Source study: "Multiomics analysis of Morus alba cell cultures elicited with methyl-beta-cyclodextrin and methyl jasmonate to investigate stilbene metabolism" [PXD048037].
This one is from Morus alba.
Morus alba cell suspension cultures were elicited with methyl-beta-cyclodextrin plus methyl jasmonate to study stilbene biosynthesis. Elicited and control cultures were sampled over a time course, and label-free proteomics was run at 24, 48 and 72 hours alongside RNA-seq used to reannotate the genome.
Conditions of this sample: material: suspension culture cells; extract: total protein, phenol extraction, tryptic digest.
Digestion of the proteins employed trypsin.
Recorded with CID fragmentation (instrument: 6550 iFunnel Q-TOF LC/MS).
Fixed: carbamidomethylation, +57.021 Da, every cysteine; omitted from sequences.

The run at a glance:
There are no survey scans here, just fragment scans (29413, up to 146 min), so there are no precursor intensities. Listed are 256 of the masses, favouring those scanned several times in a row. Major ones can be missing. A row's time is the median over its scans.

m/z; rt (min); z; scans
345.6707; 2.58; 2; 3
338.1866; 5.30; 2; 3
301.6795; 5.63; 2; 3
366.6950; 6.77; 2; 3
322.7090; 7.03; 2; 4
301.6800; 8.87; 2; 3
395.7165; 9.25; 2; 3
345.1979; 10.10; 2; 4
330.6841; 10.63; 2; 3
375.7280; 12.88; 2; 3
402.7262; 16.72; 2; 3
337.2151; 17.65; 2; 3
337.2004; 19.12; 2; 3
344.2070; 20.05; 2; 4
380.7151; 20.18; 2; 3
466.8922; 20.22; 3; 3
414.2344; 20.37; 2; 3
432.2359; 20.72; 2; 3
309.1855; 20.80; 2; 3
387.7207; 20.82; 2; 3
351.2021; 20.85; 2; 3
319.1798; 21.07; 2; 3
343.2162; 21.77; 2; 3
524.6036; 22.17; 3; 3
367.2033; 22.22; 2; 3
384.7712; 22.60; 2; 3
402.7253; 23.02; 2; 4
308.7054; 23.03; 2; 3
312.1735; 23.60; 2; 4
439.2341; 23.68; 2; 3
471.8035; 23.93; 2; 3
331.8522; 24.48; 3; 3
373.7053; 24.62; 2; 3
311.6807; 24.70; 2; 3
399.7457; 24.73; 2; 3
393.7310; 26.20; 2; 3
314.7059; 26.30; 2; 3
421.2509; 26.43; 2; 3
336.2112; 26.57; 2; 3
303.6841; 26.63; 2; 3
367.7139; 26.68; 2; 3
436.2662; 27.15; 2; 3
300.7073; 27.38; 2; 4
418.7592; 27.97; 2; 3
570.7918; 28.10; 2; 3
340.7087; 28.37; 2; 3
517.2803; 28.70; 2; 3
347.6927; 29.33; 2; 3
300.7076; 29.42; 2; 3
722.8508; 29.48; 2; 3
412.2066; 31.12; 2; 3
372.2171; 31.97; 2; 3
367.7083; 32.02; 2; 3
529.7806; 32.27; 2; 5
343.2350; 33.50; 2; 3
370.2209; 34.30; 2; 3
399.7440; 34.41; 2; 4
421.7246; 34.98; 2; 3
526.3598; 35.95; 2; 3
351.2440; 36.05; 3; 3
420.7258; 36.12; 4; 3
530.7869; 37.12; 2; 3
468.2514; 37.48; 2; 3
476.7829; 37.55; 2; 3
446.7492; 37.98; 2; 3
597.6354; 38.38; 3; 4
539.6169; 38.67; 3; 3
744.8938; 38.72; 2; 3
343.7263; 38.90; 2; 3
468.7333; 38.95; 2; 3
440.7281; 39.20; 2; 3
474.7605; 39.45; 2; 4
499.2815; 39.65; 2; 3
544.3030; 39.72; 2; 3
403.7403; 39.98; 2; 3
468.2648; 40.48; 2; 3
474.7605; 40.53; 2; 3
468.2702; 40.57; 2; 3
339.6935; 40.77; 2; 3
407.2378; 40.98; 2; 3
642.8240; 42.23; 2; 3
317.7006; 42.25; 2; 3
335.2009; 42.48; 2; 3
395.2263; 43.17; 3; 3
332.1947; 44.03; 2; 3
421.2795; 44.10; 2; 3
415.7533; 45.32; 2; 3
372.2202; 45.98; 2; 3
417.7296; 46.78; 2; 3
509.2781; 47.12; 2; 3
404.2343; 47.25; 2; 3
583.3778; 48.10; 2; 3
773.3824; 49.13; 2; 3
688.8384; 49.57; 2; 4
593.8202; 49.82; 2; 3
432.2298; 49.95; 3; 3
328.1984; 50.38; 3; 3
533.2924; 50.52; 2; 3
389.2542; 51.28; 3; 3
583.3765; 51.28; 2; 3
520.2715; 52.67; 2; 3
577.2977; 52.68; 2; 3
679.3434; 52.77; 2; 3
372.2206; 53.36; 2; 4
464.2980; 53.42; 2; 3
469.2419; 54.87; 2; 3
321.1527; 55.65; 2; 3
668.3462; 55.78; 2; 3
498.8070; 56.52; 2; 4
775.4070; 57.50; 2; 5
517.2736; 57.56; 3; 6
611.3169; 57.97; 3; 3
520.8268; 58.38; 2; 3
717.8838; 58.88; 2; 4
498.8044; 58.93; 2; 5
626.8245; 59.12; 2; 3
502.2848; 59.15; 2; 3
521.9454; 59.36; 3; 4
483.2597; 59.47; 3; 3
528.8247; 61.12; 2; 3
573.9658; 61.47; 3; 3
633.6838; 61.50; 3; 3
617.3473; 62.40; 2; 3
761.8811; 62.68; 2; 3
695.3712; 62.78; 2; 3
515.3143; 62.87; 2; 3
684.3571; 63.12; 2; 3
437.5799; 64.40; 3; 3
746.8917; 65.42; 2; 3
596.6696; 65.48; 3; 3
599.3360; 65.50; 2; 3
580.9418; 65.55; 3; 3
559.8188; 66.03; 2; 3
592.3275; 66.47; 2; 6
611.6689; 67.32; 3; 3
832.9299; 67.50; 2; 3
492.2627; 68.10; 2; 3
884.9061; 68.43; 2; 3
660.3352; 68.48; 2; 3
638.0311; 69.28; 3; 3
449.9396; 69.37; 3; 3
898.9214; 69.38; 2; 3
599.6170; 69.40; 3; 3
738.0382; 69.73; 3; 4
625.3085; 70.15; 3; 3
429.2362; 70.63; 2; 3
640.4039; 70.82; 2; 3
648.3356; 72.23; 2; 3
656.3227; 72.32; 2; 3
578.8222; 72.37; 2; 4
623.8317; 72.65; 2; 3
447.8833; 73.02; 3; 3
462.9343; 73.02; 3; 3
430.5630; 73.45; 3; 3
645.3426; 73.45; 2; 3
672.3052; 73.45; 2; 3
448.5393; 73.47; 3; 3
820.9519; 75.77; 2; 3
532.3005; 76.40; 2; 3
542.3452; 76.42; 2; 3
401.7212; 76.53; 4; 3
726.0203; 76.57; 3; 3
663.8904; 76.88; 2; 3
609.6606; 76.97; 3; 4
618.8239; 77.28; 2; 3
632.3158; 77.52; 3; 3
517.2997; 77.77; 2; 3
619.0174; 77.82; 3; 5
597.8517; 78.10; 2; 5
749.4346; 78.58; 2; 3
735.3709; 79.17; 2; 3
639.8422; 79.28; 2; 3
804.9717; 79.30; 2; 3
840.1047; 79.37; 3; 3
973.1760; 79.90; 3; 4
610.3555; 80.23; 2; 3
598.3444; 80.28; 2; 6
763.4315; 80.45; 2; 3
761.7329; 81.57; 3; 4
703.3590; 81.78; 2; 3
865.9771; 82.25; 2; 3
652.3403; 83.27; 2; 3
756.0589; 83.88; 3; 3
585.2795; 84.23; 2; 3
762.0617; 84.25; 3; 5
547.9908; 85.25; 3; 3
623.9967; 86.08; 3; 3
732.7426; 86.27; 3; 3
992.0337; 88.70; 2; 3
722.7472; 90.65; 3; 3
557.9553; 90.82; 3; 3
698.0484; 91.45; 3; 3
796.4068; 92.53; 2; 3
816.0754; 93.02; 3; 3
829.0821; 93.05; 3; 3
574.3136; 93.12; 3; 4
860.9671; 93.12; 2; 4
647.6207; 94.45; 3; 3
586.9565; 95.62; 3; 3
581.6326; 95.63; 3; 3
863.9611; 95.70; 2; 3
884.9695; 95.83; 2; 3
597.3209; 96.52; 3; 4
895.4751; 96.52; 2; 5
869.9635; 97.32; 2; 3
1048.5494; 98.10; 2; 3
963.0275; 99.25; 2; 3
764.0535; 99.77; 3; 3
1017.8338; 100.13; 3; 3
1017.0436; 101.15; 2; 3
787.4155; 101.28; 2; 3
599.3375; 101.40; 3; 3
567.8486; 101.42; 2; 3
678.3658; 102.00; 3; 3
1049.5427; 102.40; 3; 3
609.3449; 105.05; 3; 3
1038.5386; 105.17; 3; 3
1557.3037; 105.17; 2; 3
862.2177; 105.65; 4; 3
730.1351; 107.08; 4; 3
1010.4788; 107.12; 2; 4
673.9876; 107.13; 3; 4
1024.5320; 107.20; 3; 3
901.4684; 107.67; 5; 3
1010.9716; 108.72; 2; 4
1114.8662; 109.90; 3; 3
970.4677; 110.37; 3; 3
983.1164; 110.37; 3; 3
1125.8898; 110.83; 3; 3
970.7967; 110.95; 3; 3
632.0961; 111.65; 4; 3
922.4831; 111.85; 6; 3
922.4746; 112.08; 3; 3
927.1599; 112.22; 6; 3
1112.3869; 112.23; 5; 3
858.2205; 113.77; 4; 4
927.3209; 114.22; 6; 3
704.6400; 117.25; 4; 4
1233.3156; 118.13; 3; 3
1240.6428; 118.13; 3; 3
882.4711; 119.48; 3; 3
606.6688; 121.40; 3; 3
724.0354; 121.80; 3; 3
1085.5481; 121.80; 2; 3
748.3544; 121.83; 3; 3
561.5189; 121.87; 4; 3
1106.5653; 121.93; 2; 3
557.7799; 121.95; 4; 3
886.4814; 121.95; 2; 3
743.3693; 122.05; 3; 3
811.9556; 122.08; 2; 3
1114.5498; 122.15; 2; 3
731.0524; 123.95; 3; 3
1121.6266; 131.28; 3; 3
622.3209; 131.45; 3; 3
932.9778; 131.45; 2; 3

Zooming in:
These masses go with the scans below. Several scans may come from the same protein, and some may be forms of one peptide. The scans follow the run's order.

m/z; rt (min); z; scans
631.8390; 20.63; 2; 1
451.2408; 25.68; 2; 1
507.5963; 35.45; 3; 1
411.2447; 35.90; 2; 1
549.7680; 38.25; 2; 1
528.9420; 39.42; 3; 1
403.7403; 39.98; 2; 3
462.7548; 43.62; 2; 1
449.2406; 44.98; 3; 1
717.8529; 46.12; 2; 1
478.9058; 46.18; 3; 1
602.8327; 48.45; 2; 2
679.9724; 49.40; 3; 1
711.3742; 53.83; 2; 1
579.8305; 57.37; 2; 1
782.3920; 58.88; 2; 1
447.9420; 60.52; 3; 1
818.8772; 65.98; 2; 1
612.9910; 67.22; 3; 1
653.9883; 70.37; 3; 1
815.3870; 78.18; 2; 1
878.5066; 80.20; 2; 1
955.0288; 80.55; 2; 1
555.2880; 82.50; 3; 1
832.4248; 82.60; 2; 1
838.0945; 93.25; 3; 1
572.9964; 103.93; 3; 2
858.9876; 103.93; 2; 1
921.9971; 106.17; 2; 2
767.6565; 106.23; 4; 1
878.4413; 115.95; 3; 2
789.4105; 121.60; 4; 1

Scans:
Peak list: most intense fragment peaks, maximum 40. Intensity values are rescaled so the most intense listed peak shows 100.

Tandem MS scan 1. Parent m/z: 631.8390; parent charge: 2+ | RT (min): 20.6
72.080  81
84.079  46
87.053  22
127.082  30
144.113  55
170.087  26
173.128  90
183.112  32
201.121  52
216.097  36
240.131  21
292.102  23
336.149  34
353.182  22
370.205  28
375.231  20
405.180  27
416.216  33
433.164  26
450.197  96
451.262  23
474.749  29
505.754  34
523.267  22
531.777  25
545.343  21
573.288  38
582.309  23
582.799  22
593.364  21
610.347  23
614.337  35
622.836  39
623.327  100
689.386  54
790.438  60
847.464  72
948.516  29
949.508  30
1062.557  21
Matched peaks:
* 375.231 = y3 +TVR
* 545.343 = y5 +AV
* 689.386 = y7 +GS
* 790.438 = y8 +T
* 847.464 = y9 +G
* 948.516 = y10 +T
* 1062.557 = y11 +N
* 531.777 = y11 2+
* 582.309 = y12 2+ +T
* 201.121 = b2 +VT
* 416.216 = b4 +NT
* 523.267 = y11-NH3 2+
* 573.288 = y12-H2O 2+
* 183.112 = b2-H2O
* 173.128 = a2
* 622.836 = parent-H2O 2+
* 623.327 = parent-NH3 2+
* 216.097 = int TN
* 72.080 = V immonium
Peptide call: VTNTGTGSAVTVR 99%
From: Pathogenesis-related protein P2 (L484_024568, W9RQU8, Morus notabilis)

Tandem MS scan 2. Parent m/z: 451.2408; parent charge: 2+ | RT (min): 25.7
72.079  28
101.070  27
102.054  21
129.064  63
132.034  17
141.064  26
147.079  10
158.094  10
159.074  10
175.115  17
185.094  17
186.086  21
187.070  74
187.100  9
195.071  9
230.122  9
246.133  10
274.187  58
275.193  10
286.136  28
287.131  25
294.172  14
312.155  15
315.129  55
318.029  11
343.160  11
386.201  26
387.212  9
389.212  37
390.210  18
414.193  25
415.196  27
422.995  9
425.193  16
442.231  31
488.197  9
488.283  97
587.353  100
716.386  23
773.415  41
Matched peaks:
* 274.187 = y2 +VR
* 389.212 = y3 +D
* 488.283 = y4 +V
* 587.353 = y5 +V
* 716.386 = y6 +E
* 773.415 = y7 +G
* 387.212 = y7 2+
* 129.064 = b2 +GA
* 186.086 = b3 +G
* 315.129 = b4 +E
* 414.193 = b5 +V
* 101.070 = a2
* 158.094 = a3
* 386.201 = a5
* 442.231 = parent-H2O 2+
* 159.074 = int GE-CO
* 187.070 = int GE
* 72.079 = V immonium
* 102.054 = E immonium
Peptide call: GAGEVVDVR 99%
From: RRM domain-containing protein (L484_018090, W9R5T2, Morus notabilis)

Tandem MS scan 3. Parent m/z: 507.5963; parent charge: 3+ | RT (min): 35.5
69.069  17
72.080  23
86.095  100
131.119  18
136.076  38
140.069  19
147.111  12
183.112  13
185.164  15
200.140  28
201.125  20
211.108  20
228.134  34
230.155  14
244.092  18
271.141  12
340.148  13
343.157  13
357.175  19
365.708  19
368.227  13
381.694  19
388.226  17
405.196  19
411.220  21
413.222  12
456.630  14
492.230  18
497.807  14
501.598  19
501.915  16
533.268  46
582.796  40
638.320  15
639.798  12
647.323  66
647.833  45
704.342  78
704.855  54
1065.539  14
Matched peaks:
* 147.111 = y1 +K
* 230.155 = y4 2+ +GVR
* 365.708 = y7 2+ +DVG
* 1065.539 = y10 +GYD
* 533.268 = y10 2+
* 582.796 = y11 2+ +V
* 647.323 = y12 2+ +E
* 704.342 = y13 2+ +N
* 228.134 = b2 +LN
* 357.175 = b3 +E
* 638.320 = y12-H2O 2+
* 211.108 = b2-NH3
* 340.148 = b3-NH3
* 200.140 = a2
* 501.598 = parent-H2O 3+
* 501.915 = parent-NH3 3+
* 244.092 = int NE
* 343.157 = int NEV
* 72.080 = V immonium
* 86.095 = L/I immonium
* 136.076 = Y immonium
Peptide call: LNEVGYDDVGGVRK 99%
From: a variant or close relative of Cell division cycle protein 48-like protein (L484_024355, W9RWY6, Morus notabilis)

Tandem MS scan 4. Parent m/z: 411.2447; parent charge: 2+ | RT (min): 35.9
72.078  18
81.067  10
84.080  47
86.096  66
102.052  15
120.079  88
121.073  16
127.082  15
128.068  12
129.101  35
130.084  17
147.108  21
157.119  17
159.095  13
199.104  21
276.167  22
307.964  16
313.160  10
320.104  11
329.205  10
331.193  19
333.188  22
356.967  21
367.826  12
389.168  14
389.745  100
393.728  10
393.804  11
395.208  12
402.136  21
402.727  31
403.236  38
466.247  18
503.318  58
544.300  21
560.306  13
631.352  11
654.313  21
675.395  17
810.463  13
Matched peaks: no ion series assigned
Peptide call: none found

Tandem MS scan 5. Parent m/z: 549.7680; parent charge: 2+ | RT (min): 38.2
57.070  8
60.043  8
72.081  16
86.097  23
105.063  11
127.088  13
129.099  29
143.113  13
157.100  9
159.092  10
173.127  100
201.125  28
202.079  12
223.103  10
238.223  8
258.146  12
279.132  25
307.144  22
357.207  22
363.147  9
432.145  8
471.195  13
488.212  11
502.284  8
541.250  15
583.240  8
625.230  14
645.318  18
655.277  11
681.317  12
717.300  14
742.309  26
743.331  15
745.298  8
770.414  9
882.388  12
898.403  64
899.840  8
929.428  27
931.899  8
Matched peaks:
* 307.144 = y2 +CK
* 541.250 = y4 +FS
* 655.277 = y5 +N
* 742.309 = y6 +S
* 898.403 = y8 +GV
* 201.125 = b2 +SI
* 258.146 = b3 +G
* 357.207 = b4 +V
* 363.147 = y6-NH3 2+
* 173.127 = a2
* 72.081 = V immonium
* 86.097 = L/I immonium
Peptide call: SIGVSNFSCK 99%
From: Putative NAD(P)H-dependent oxidoreductase 1 (L484_012247, W9RMY9, Morus notabilis)

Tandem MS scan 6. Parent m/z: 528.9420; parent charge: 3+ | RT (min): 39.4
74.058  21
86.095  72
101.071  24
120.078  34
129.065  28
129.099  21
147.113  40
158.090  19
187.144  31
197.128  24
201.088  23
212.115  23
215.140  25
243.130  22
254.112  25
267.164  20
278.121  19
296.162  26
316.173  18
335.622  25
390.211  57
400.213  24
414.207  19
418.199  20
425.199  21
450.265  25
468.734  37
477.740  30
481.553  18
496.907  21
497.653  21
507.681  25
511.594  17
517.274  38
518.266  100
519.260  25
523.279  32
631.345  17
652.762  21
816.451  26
Matched peaks:
* 390.211 = y3 +QSR
* 518.266 = y4 +Q
* 631.345 = y5 +L
* 477.740 = b8 2+
* 158.090 = y1-NH3
* 468.734 = b8-H2O 2+
* 86.095 = L/I immonium
* 101.071 = Q immonium
* 120.078 = F immonium
Peptide call: KYQSFAQTLQQSR 90%
From: a variant or close relative of Cell division cycle protein 48-like protein (L484_024355, W9RWY6, Morus notabilis)

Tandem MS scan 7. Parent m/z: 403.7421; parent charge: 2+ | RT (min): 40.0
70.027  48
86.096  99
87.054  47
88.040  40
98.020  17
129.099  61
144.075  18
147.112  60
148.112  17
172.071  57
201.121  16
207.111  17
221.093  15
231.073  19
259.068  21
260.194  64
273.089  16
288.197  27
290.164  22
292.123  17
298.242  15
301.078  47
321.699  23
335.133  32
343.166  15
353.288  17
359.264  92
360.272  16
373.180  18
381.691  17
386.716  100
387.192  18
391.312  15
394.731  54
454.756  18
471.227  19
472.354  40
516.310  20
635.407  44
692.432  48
Matched peaks:
* 147.112 = y1 +K
* 260.194 = y2 +I
* 359.264 = y3 +V
* 472.354 = y4 +I
* 635.407 = y5 +Y
* 692.432 = y6 +G
* 172.071 = b2 +NG
* 335.133 = b3 +Y
* 87.054 = a1
* 144.075 = a2
* 394.731 = parent-H2O 2+
* 221.093 = int GY
* 86.096 = L/I immonium
Peptide call: NGYIVIK 99%
From: Eukaryotic translation initiation factor 5A (L484_013212, W9S3D3, Morus notabilis)

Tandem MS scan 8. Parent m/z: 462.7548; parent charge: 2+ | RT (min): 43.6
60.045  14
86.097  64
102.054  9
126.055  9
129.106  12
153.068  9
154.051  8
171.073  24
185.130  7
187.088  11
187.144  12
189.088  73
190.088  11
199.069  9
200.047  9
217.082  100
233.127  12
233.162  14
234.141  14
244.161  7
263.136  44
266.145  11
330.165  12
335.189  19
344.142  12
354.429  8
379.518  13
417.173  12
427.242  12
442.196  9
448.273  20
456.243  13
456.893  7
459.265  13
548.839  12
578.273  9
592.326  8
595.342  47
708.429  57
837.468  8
Matched peaks:
* 234.141 = y2 +SK
* 335.189 = y3 +T
* 448.273 = y4 +I
* 595.342 = y5 +F
* 708.429 = y6 +L
* 837.468 = y7 +E
* 217.082 = b2 +SE
* 330.165 = b3 +L
* 199.069 = b2-H2O
* 60.045 = a1
* 189.088 = a2
* 86.097 = L/I immonium
* 102.054 = E immonium
Peptide call: SELFITSK 99%
From: Putative NAD(P)H-dependent oxidoreductase 1 (L484_012247, W9RMY9, Morus notabilis)

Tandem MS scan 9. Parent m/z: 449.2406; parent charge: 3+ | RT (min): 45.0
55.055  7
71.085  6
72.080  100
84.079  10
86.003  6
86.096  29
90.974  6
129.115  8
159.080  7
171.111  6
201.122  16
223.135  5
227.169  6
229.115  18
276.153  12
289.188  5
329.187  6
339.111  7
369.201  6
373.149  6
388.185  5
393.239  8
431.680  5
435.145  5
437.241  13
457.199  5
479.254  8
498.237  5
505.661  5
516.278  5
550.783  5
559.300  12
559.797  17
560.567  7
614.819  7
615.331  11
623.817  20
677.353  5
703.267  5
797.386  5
Matched peaks:
* 276.153 = y2 +EK
* 559.300 = y9 2+
* 623.817 = y10 2+ +E
* 229.115 = b2 +VE
* 615.331 = y5-NH3
* 550.783 = y9-NH3 2+
* 614.819 = y10-H2O 2+
* 201.122 = a2
* 373.149 = int GEW
* 72.080 = V immonium
* 86.096 = L/I immonium
Peptide call: VEGEWIIKDEK 75%
From: Activator of Hsp90 ATPase AHSA1-like N-terminal domain-containing protein (L484_020747, W9QUG2, Morus notabilis), if the peptide is right

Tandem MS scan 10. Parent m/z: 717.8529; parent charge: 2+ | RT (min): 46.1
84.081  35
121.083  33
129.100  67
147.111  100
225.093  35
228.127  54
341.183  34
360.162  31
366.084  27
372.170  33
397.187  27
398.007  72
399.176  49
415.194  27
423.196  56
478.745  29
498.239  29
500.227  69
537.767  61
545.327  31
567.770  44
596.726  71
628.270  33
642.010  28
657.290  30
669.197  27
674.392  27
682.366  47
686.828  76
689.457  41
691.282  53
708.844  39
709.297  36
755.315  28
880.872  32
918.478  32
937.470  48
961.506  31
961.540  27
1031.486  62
Matched peaks:
* 147.111 = y1 +K
* 937.470 = y9
* 399.176 = b4
* 498.239 = b5 +V
* 423.196 = b8 2+ +EFA
* 129.100 = y1-H2O
* 500.227 = b10-H2O 2+
* 708.844 = parent-H2O 2+
* 84.081 = K-NH3 immonium
Peptide call: GFGHVEFATAEAAK 90%
From: RRM domain-containing protein (L484_018090, W9R5T2, Morus notabilis)

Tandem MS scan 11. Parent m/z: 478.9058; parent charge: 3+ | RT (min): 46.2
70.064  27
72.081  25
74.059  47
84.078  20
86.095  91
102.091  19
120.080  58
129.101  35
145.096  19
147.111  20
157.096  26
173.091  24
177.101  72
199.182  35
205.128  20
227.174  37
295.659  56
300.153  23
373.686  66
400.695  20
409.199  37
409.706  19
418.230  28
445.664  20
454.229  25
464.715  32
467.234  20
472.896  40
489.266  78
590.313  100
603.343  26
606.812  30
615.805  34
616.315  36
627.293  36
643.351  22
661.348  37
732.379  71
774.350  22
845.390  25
Matched peaks:
* 147.111 = y1 +K
* 74.059 = y1 2+
* 145.096 = y3 2+ +AA
* 418.230 = y4 +E
* 489.266 = y5 +A
* 590.313 = y6 +T
* 295.659 = y6 2+
* 661.348 = y7 +A
* 615.805 = y12 2+
* 627.293 = b6
* 774.350 = b7 +F
* 845.390 = b8 +A
* 129.101 = y1-H2O
* 643.351 = y7-H2O
* 606.812 = y12-H2O 2+
* 464.715 = b9-H2O 2+
* 177.101 = a2
* 472.896 = parent-H2O 3+
* 173.091 = int AT
* 72.081 = V immonium
* 120.080 = F immonium
Peptide call: GFGHVEFATAEAAK 99%
From: RRM domain-containing protein (L484_018090, W9R5T2, Morus notabilis)

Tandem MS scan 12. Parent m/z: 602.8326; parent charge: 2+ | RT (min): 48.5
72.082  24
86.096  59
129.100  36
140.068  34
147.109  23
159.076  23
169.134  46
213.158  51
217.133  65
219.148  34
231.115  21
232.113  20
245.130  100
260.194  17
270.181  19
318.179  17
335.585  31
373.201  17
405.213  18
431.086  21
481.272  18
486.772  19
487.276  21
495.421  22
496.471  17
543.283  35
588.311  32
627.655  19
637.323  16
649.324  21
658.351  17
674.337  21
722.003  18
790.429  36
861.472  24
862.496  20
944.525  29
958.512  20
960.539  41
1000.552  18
Matched peaks:
* 260.194 = y2 +IK
* 790.429 = y7
* 861.472 = y8 +A
* 960.539 = y9 +V
* 245.130 = b2 +IM
* 129.100 = y1-H2O
* 674.337 = y6-NH3
* 217.133 = a2
* 270.181 = int VAV
* 72.082 = V immonium
* 86.096 = L/I immonium
Peptide call: IMVAVNESTIK 90%
From: Universal stress protein A-like protein (L484_020517, W9S0L1, Morus notabilis)

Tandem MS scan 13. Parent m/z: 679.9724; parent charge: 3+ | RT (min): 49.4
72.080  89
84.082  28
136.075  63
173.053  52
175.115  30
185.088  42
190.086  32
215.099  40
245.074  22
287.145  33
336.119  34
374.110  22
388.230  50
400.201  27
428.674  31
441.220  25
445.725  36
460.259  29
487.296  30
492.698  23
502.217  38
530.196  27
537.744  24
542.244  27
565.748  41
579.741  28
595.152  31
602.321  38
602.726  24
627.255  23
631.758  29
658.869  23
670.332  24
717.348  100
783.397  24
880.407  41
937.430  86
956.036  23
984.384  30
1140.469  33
Matched peaks:
* 175.115 = y1 +R
* 388.230 = y4 +GGV
* 487.296 = y5 +V
* 602.321 = y6 +D
* 717.348 = y7 +D
* 880.407 = y8 +Y
* 937.430 = y9 +G
* 245.074 = b2 +ED
* 579.741 = b10 2+
* 984.384 = b8-H2O
* 492.698 = b8-H2O 2+
* 1140.469 = b10-H2O
* 336.119 = int GYD
* 72.080 = V immonium
* 136.075 = Y immonium
Peptide call: EDEDRLDEVGYDDVGGVR 90%
From: Cell division cycle protein 48-like protein (L484_024355, W9RWY6, Morus notabilis)

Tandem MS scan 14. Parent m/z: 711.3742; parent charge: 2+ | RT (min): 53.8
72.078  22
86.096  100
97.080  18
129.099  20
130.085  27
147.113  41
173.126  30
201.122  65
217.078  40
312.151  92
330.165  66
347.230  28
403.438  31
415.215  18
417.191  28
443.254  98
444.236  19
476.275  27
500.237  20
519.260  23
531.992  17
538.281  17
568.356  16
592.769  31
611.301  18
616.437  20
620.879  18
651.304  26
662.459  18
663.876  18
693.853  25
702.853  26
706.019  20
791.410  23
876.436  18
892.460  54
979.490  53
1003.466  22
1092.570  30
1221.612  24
Matched peaks:
* 147.113 = y1 +K
* 347.230 = y3 +SL
* 476.275 = y4 +E
* 791.410 = y7 +SEV
* 892.460 = y8 +T
* 979.490 = y9 +S
* 1092.570 = y10 +L
* 1221.612 = y11 +E
* 201.122 = b2 +LS
* 330.165 = b3 +E
* 443.254 = b4 +L
* 130.085 = y1-NH3
* 538.281 = y10-NH3 2+
* 312.151 = b3-H2O
* 173.126 = a2
* 702.853 = parent-NH3 2+
* 72.078 = V immonium
* 86.096 = L/I immonium
Peptide call: LSELSTSEVESLK 99%
From: histidinol dehydrogenase (L484_025932, W9RFM1, Morus notabilis)

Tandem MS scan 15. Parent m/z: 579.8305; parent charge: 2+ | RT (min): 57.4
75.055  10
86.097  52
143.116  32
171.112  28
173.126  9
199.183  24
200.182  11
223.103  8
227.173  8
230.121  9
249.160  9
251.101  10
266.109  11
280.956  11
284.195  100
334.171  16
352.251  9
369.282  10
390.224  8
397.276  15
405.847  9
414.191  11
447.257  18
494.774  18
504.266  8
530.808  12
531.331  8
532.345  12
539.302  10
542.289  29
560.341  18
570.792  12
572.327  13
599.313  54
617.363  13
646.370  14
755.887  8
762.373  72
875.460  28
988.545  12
Matched peaks:
* 542.289 = y6
* 599.313 = y7 +G
* 762.373 = y8 +Y
* 875.460 = y9 +L
* 988.545 = y10 +L
* 494.774 = y10 2+
* 171.112 = b2 +GI
* 284.195 = b3 +L
* 397.276 = b4 +L
* 560.341 = b5 +Y
* 617.363 = b6 +G
* 143.116 = a2
* 369.282 = a4
* 532.345 = a5
* 227.173 = int IL
* 334.171 = int LYG
* 447.257 = int LLYG
* 86.097 = L/I immonium
Peptide call: GILLYGPPGSGK 90%
From: Cell division cycle protein 48-like protein (L484_024355, W9RWY6, Morus notabilis)

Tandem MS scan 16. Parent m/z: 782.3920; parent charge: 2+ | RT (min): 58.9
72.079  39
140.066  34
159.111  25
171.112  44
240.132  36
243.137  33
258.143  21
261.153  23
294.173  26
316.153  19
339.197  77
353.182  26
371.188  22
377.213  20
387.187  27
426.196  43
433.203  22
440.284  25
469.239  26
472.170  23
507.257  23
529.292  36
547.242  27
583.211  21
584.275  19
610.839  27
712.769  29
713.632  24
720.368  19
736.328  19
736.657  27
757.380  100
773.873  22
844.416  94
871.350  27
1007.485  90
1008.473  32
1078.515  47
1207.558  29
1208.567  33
Matched peaks:
* 261.153 = y2 +NK
* 433.203 = y4 +GD
* 547.242 = y6 +GG
* 757.380 = y8 +PL
* 844.416 = y9 +S
* 1007.485 = y10 +Y
* 1078.515 = y11 +A
* 1207.558 = y12 +E
* 171.112 = b2 +GI
* 258.143 = b3 +S
* 720.368 = b7
* 240.132 = b3-H2O
* 339.197 = b4-H2O
* 773.873 = parent-NH3 2+
* 387.187 = int SVEA
* 72.079 = V immonium
* 1208.567 = y12 isotope
Peptide call: GISVEAYSPLGGGDNK 99%
From: Putative NAD(P)H-dependent oxidoreductase 1 (L484_012247, W9RMY9, Morus notabilis)

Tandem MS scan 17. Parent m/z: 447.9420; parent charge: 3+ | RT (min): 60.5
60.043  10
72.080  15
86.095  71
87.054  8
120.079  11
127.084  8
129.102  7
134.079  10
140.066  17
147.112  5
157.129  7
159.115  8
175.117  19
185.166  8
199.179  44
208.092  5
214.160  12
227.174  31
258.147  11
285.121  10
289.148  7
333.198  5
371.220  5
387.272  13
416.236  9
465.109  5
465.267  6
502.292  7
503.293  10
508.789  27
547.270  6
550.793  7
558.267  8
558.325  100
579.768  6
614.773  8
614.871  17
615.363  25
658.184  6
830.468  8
Matched peaks:
* 175.117 = y1 +R
* 387.272 = y3 +VL
* 502.292 = y4 +D
* 830.468 = y7 +AEK
* 465.267 = y8 2+ +V
* 508.789 = y9 2+ +S
* 558.325 = y10 2+ +V
* 614.871 = y11 2+ +L
* 227.174 = b2 +LL
* 371.220 = y6-H2O 2+
* 199.179 = a2
* 60.043 = S immonium
* 72.080 = V immonium
* 86.095 = L/I immonium
Peptide call: LLVSVAEKDVLR 99%
From: Putative carboxylesterase 2 (L484_000582, W9T229, Morus notabilis)

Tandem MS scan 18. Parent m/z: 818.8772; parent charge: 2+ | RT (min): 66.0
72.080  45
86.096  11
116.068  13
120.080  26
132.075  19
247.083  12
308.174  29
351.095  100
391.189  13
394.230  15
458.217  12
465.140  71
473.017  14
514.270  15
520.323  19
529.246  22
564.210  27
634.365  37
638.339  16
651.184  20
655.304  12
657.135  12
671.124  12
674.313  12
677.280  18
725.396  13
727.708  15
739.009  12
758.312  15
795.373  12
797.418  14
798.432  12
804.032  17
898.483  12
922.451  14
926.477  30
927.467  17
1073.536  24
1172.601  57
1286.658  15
Matched peaks: no ion series assigned
Peptide call: unidentified

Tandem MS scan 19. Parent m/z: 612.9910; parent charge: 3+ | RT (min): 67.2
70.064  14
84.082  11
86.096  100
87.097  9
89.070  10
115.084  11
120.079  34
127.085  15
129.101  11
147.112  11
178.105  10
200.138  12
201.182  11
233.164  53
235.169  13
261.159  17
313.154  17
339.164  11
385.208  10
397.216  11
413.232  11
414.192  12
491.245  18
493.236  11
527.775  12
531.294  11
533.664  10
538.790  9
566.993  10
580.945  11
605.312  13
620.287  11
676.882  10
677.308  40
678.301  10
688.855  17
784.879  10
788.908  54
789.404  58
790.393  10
Matched peaks:
* 147.112 = y1 +K
* 491.245 = y5
* 620.287 = y6 +E
* 677.308 = y7 +G
* 790.393 = y8 +L
* 788.908 = y15 2+
* 261.159 = b2 +FL
* 129.101 = y1-H2O
* 200.138 = y2-H2O
* 233.164 = a2
* 84.082 = K-NH3 immonium
* 86.096 = L/I immonium
* 120.079 = F immonium
* 789.404 = y15 2+ isotope
Peptide call: FLSLTDKEILGEGDTAK 90%
From: Endoplasmin homolog (L484_021880, W9SBY5, Morus notabilis)

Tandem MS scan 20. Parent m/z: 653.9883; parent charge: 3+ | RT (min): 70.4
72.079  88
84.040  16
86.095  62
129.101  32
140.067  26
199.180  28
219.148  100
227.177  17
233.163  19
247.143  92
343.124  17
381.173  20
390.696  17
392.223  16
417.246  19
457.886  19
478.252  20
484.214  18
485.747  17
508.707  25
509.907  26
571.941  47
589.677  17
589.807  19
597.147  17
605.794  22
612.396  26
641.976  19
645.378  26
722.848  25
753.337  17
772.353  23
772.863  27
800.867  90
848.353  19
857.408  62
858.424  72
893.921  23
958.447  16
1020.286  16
Matched peaks:
* 772.353 = y15 2+
* 800.867 = y16 2+ +G
* 857.408 = y17 2+ +L
* 571.941 = y17 3+
* 247.143 = b2 +VF
* 417.246 = b4 +LG
* 219.148 = a2
* 72.079 = V immonium
* 86.095 = L/I immonium
Peptide call: VFLGGDSAGANIVHNMAMR 60%
From: Putative carboxylesterase 2 (L484_000582, W9T229, Morus notabilis), if the peptide is right

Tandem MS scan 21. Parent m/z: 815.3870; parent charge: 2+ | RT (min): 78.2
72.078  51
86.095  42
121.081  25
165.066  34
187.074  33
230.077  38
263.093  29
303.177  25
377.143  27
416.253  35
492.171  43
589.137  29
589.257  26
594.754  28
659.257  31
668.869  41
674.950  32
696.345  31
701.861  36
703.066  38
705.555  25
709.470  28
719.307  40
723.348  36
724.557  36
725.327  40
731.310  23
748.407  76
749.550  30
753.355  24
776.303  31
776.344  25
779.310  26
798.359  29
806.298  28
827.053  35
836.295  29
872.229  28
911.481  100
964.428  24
Matched peaks:
* 303.177 = y2 +QR
* 416.253 = y3 +L
* 748.407 = y6 +FNA
* 911.481 = y7 +Y
* 230.077 = b2 +ND
* 377.143 = b3 +F
* 492.171 = b4 +D
* 719.307 = b6 +NL
* 86.095 = L/I immonium
Peptide call: NDFDNLYFNALQR 99%
From: Peroxidase (L484_013081, W9RCB0, Morus notabilis)

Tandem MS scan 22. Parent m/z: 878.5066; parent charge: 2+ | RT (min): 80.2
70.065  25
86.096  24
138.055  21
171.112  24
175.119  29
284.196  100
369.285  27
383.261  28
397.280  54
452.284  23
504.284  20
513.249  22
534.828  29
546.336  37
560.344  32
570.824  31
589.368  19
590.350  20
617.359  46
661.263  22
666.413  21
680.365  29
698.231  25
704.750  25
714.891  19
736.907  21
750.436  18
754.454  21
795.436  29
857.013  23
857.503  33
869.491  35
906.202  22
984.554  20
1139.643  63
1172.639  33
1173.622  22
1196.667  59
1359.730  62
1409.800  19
Matched peaks: no ion series assigned
Peptide call: none found

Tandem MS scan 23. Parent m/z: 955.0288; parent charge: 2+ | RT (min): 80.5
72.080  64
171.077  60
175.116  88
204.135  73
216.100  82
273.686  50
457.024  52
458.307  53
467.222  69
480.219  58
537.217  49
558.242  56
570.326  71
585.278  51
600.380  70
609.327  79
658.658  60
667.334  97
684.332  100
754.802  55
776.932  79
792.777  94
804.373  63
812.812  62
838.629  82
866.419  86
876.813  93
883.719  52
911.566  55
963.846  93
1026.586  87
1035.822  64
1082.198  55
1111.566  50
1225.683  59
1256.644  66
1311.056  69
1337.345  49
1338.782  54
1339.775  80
Matched peaks:
* 175.116 = y1 +R
* 458.307 = y4 +GLI
* 600.380 = y6 +AA
* 911.566 = y9 +PTL
* 1026.586 = y10 +D
* 1225.683 = y12 +QA
* 1338.782 = y13 +L
* 216.100 = b2 +NT
* 667.334 = b7-NH3
* 72.080 = V immonium
* 1339.775 = y13 isotope
Peptide call: NTVNAALQADPTLAAGLIR 90%
From: Peroxidase (L484_013081, W9RCB0, Morus notabilis)

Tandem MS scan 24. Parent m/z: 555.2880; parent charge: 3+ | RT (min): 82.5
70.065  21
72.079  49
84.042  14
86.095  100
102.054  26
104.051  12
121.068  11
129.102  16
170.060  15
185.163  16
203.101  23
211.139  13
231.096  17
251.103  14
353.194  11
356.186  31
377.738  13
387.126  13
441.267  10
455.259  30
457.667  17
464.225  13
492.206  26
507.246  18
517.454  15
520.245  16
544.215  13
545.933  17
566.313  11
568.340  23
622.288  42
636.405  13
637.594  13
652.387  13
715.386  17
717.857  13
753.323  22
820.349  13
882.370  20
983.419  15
Matched peaks:
* 622.288 = y6
* 753.323 = y7 +M
* 882.370 = y8 +E
* 983.419 = y9 +T
* 492.206 = y9 2+
* 455.259 = b4
* 568.340 = b5 +L
* 129.102 = y1-H2O
* 185.163 = a2
* 203.101 = int TE-CO
* 231.096 = int TE
* 72.079 = V immonium
* 86.095 = L/I immonium
* 102.054 = E immonium
* 104.051 = M immonium
Peptide call: VLNQLLTEMDGMTAK 90%
From: a variant or close relative of Cell division cycle protein 48-like protein (L484_024355, W9RWY6, Morus notabilis)

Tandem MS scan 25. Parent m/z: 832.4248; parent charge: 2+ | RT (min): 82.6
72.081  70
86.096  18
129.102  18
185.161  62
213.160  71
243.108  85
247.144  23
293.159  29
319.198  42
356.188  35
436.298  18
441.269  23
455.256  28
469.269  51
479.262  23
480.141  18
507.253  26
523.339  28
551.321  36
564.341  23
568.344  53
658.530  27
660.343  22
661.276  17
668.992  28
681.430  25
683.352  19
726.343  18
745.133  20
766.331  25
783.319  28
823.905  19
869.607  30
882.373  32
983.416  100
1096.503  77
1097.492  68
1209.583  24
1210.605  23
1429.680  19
The same neutral mass as scan 24, in a different charge state and at about the same time. Shared peaks include that scan's b4, b5, y8 and y9.
Matched peaks:
* 319.198 = y3 +TAK
* 507.253 = y5 +GM
* 882.373 = y8 +EMD
* 983.416 = y9 +T
* 1096.503 = y10 +L
* 1209.583 = y11 +L
* 726.343 = y13 2+ +NQ
* 213.160 = b2 +VL
* 455.256 = b4 +NQ
* 568.344 = b5 +L
* 681.430 = b6 +L
* 129.102 = y1-H2O
* 551.321 = b5-NH3
* 1429.680 = b13-NH3
* 185.161 = a2
* 823.905 = parent-NH3 2+
* 243.108 = int NQ
* 72.081 = V immonium
* 86.096 = L/I immonium
Peptide call: VLNQLLTEMDGMTAK 99%
From: a variant or close relative of Cell division cycle protein 48-like protein (L484_024355, W9RWY6, Morus notabilis)

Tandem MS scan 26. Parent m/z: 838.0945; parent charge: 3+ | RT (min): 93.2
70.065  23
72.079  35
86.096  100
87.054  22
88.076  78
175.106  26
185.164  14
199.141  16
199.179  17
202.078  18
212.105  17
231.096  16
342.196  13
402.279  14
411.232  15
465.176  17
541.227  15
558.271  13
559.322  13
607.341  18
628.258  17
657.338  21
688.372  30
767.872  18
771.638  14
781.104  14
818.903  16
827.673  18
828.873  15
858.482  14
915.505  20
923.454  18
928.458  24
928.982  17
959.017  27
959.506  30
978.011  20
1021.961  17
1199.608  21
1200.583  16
Matched peaks:
* 559.322 = y4
* 688.372 = y5 +E
* 858.482 = y7 +GL
* 915.505 = y8 +G
* 928.458 = y16 2+
* 978.011 = y17 2+ +V
* 231.096 = b2 +ET
* 558.271 = b5 +VVE
* 657.338 = b6 +V
* 70.065 = P immonium
* 72.079 = V immonium
* 86.096 = L/I immonium
* 87.054 = N immonium
Peptide call: ETVVEVPNVSWEDIGGLENVK(+43.01)R 40%
From: Cell division cycle protein 48-like protein (L484_024355, W9RWY6, Morus notabilis), if the peptide is right

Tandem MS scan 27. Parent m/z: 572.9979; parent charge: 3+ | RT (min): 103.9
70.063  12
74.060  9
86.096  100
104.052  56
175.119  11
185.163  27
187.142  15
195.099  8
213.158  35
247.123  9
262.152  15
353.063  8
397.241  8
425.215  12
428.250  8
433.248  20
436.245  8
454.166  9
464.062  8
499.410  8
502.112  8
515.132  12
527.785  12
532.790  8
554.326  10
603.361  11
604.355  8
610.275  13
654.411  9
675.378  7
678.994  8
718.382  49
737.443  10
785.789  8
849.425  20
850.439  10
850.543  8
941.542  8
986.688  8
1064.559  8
Matched peaks:
* 175.119 = y1 +R
* 262.152 = y2 +S
* 433.248 = y3 +K(+43.01)
* 603.361 = y5 +GL
* 718.382 = y6 +D
* 849.425 = y7 +M
* 425.215 = y7 2+
* 213.158 = b2 +IV
* 428.250 = b4 +SQ
* 654.411 = b6 +LL
* 737.443 = b7-H2O
* 850.543 = b8-H2O
* 185.163 = a2
* 74.060 = T immonium
* 86.096 = L/I immonium
* 104.052 = M immonium
Peptide call: IVSQLLTLMDGLK(+43.01)SR 90%
From: Cell division cycle protein 48-like protein (L484_024355, W9RWY6, Morus notabilis)

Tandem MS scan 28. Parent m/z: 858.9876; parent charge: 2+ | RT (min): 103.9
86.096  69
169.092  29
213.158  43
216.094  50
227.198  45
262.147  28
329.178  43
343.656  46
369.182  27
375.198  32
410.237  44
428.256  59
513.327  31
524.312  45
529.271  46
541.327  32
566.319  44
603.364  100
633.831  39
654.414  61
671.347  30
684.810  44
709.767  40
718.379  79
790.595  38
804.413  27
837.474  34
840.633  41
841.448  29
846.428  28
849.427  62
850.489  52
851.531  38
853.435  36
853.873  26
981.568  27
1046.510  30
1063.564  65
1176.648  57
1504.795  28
The same neutral mass as scan 27, at another charge and at about the same time. Shared peaks include that scan's b2, b4, b6, y2, y5, y6 and y7.
Matched peaks:
* 262.147 = y2 +SR
* 603.364 = y5 +GLK(+43.01)
* 718.379 = y6 +D
* 849.427 = y7 +M
* 1063.564 = y9 +TL
* 1176.648 = y10 +L
* 1504.795 = y13 +SQL
* 213.158 = b2 +IV
* 428.256 = b4 +SQ
* 541.327 = b5 +L
* 654.414 = b6 +L
* 1046.510 = y9-NH3
* 410.237 = b4-H2O
* 524.312 = b5-NH3
* 851.531 = b8-NH3
* 981.568 = b9-H2O
* 850.489 = parent-NH3 2+
* 329.178 = int SQL
* 86.096 = L/I immonium
Peptide call: IVSQLLTLMDGLK(+43.01)SR 90%
From: Cell division cycle protein 48-like protein (L484_024355, W9RWY6, Morus notabilis)

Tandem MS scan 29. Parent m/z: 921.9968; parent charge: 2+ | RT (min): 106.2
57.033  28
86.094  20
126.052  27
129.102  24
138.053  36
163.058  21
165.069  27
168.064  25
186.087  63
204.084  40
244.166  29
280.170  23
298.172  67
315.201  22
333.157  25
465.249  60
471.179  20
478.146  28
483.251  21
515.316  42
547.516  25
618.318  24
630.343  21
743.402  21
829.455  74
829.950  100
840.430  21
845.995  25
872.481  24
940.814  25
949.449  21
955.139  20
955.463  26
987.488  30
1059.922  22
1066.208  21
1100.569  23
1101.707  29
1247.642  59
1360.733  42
Matched peaks:
* 244.166 = y2 +PK
* 315.201 = y3 +A
* 515.316 = y5 +SI
* 630.343 = y6 +D
* 872.481 = y8 +EL
* 987.488 = y9 +D
* 1247.642 = y11 +FI
* 1360.733 = y12 +I
* 829.455 = y15 2+ +PSI
* 186.087 = b2 +NA
* 483.251 = b5 +PSI
* 743.402 = b7 +IF
* 1100.569 = b10 +IDE
* 129.102 = y1-H2O
* 298.172 = y3-NH3
* 465.249 = b5-H2O
* 86.094 = L/I immonium
* 829.950 = y15 2+ isotope
Peptide call: NAPSIIFIDELDSIAPK 50%; NAPSIIFIDEIDSIAPK 50%
The sequence fits with Ile and with Leu.
From: Cell division cycle protein 48-like protein (L484_024355, W9RWY6, Morus notabilis)

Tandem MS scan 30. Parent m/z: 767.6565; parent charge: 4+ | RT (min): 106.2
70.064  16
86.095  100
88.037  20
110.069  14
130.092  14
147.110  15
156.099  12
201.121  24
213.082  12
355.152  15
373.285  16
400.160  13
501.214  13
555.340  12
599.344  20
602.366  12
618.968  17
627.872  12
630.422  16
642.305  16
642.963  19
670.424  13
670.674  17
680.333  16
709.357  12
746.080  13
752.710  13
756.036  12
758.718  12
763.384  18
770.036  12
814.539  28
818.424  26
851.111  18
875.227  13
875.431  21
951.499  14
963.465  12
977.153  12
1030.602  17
Matched peaks:
* 373.285 = y3 +LIK
* 630.422 = y6 +SLG
* 814.539 = y8 +AL
* 1030.602 = y10 +SE
* 400.160 = b3 +HFD
* 501.214 = b4 +T
* 355.152 = b6 2+ +AH
* 642.305 = b17 3+
* 70.064 = P immonium
* 86.095 = L/I immonium
* 110.069 = H immonium
Peptide call: HFDTAHIYQTEKPLGDAISEALSLGLIK 90%
From: Putative NAD(P)H-dependent oxidoreductase 1 (L484_012247, W9RMY9, Morus notabilis)

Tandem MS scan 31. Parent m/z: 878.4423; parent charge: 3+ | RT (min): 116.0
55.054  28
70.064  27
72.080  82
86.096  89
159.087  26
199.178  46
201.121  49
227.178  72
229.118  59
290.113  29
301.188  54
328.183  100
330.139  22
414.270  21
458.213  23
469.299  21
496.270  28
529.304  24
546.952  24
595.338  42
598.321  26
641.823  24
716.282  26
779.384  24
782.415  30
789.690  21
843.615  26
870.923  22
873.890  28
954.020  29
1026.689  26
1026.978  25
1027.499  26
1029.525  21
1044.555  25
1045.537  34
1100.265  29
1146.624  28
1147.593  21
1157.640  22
Matched peaks:
* 301.188 = y3 +GPK
* 414.270 = y4 +I
* 529.304 = y5 +D
* 1044.555 = y9
* 1157.640 = y10 +I
* 229.118 = b2 +DL
* 328.183 = b3 +V
* 496.270 = b5-H2O
* 595.338 = b6-H2O
* 201.121 = a2
* 70.064 = P immonium
* 72.080 = V immonium
* 86.096 = L/I immonium
Peptide call: DLVVSVMSAMGEEQICALK(+43.01)DIGPK 35%
From: Eukaryotic translation initiation factor 5A (L484_013212, W9S3D3, Morus notabilis), if the peptide is right

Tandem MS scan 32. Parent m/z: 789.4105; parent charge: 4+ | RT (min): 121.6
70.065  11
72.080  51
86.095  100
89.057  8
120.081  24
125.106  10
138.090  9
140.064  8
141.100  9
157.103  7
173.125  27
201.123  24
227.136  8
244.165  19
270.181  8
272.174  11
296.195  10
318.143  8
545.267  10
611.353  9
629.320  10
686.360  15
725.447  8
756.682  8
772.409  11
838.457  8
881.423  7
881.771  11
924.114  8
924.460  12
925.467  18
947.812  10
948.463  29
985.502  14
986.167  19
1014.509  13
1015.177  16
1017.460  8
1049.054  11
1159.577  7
Matched peaks:
* 272.174 = y2 +PR
* 629.320 = y12 2+
* 925.467 = y18 2+
* 881.423 = y24 3+
* 924.114 = y25 3+ +Q
* 947.812 = y26 3+ +A
* 985.502 = y27 3+ +L
* 1014.509 = y28 3+ +S
* 201.123 = b2 +LS
* 611.353 = y5-NH3
* 296.195 = b3-H2O
* 173.125 = a2
* 70.065 = P immonium
* 72.080 = V immonium
* 86.095 = L/I immonium
* 120.081 = F immonium
Peptide call: LSLAQTMYHFISGYTALVAGTEDGVKEPR 90%
From: phosphoenolpyruvate carboxykinase (ATP) (L484_025529, W9RZL3, Morus notabilis)

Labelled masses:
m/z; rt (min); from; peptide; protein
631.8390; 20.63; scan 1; VTNTGTGSAVTVR; Pathogenesis-related protein P2 (W9RQU8)
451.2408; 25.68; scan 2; GAGEVVDVR; RRM domain-containing protein (W9R5T2)
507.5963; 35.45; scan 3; LNEVGYDDVGGVRK; a variant or close relative of Cell division cycle protein 48-like protein (W9RWY6)
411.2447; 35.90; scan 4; not assigned; -
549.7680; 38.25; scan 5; SIGVSNFSCK; Putative NAD(P)H-dependent oxidoreductase 1 (W9RMY9)
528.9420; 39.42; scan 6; KYQSFAQTLQQSR; a variant or close relative of Cell division cycle protein 48-like protein (W9RWY6)
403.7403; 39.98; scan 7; NGYIVIK; Eukaryotic translation initiation factor 5A (W9S3D3)
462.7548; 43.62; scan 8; SELFITSK; Putative NAD(P)H-dependent oxidoreductase 1 (W9RMY9)
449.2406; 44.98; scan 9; VEGEWIIKDEK (uncertain); Activator of Hsp90 ATPase AHSA1-like N-terminal domain-containing protein (W9QUG2), if the peptide is right
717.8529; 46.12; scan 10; GFGHVEFATAEAAK; RRM domain-containing protein (W9R5T2)
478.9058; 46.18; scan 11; GFGHVEFATAEAAK; RRM domain-containing protein (W9R5T2)
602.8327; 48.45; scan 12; IMVAVNESTIK; Universal stress protein A-like protein (W9S0L1)
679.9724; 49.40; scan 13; EDEDRLDEVGYDDVGGVR; Cell division cycle protein 48-like protein (W9RWY6)
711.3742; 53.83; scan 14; LSELSTSEVESLK; histidinol dehydrogenase (W9RFM1)
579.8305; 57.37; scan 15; GILLYGPPGSGK; Cell division cycle protein 48-like protein (W9RWY6)
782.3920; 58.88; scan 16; GISVEAYSPLGGGDNK; Putative NAD(P)H-dependent oxidoreductase 1 (W9RMY9)
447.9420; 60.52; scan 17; LLVSVAEKDVLR; Putative carboxylesterase 2 (W9T229)
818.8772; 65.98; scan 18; not assigned; -
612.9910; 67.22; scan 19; FLSLTDKEILGEGDTAK; Endoplasmin homolog (W9SBY5)
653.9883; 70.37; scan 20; VFLGGDSAGANIVHNMAMR (uncertain); Putative carboxylesterase 2 (W9T229), if the peptide is right
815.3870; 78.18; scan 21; NDFDNLYFNALQR; Peroxidase (W9RCB0)
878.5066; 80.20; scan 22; not assigned; -
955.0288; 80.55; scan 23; NTVNAALQADPTLAAGLIR; Peroxidase (W9RCB0)
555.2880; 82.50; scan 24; VLNQLLTEMDGMTAK; a variant or close relative of Cell division cycle protein 48-like protein (W9RWY6)
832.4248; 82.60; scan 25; VLNQLLTEMDGMTAK; a variant or close relative of Cell division cycle protein 48-like protein (W9RWY6)
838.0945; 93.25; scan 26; ETVVEVPNVSWEDIGGLENVK(+43.01)R (only a guess); Cell division cycle protein 48-like protein (W9RWY6), if the peptide is right
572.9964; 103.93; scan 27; IVSQLLTLMDGLK(+43.01)SR; Cell division cycle protein 48-like protein (W9RWY6)
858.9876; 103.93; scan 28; IVSQLLTLMDGLK(+43.01)SR; Cell division cycle protein 48-like protein (W9RWY6)
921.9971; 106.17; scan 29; NAPSIIFIDELDSIAPK (I or L uncertain); Cell division cycle protein 48-like protein (W9RWY6)
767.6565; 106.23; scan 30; HFDTAHIYQTEKPLGDAISEALSLGLIK; Putative NAD(P)H-dependent oxidoreductase 1 (W9RMY9)
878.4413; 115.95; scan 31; DLVVSVMSAMGEEQICALK(+43.01)DIGPK (only a guess); Eukaryotic translation initiation factor 5A (W9S3D3), if the peptide is right
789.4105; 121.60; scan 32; LSLAQTMYHFISGYTALVAGTEDGVKEPR; phosphoenolpyruvate carboxykinase (ATP) (W9RZL3)

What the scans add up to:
- Scans 2, 10 and 11: 2 peptides of RRM domain-containing protein (L484_018090, W9R5T2, Morus notabilis). These scans cover residues 436-444 and 455-468 of its 654 residues.
- Scans 3, 6, 13, 15, 24, 25, 27, 28 and 29: 7 peptides of Cell division cycle protein 48-like protein (L484_024355, W9RWY6, Morus notabilis) or of its close relatives. Scan 26 may belong here too.
- Scans 5, 8, 16 and 30: 4 peptides of Putative NAD(P)H-dependent oxidoreductase 1 (L484_012247, W9RMY9, Morus notabilis). These scans cover residues 49-76, 79-86, 160-169 and 206-221 of its 323 residues.
- Scans 21 and 23: 2 peptides of Peroxidase (L484_013081, W9RCB0, Morus notabilis). These scans cover residues 74-92 and 271-283 of its 370 residues.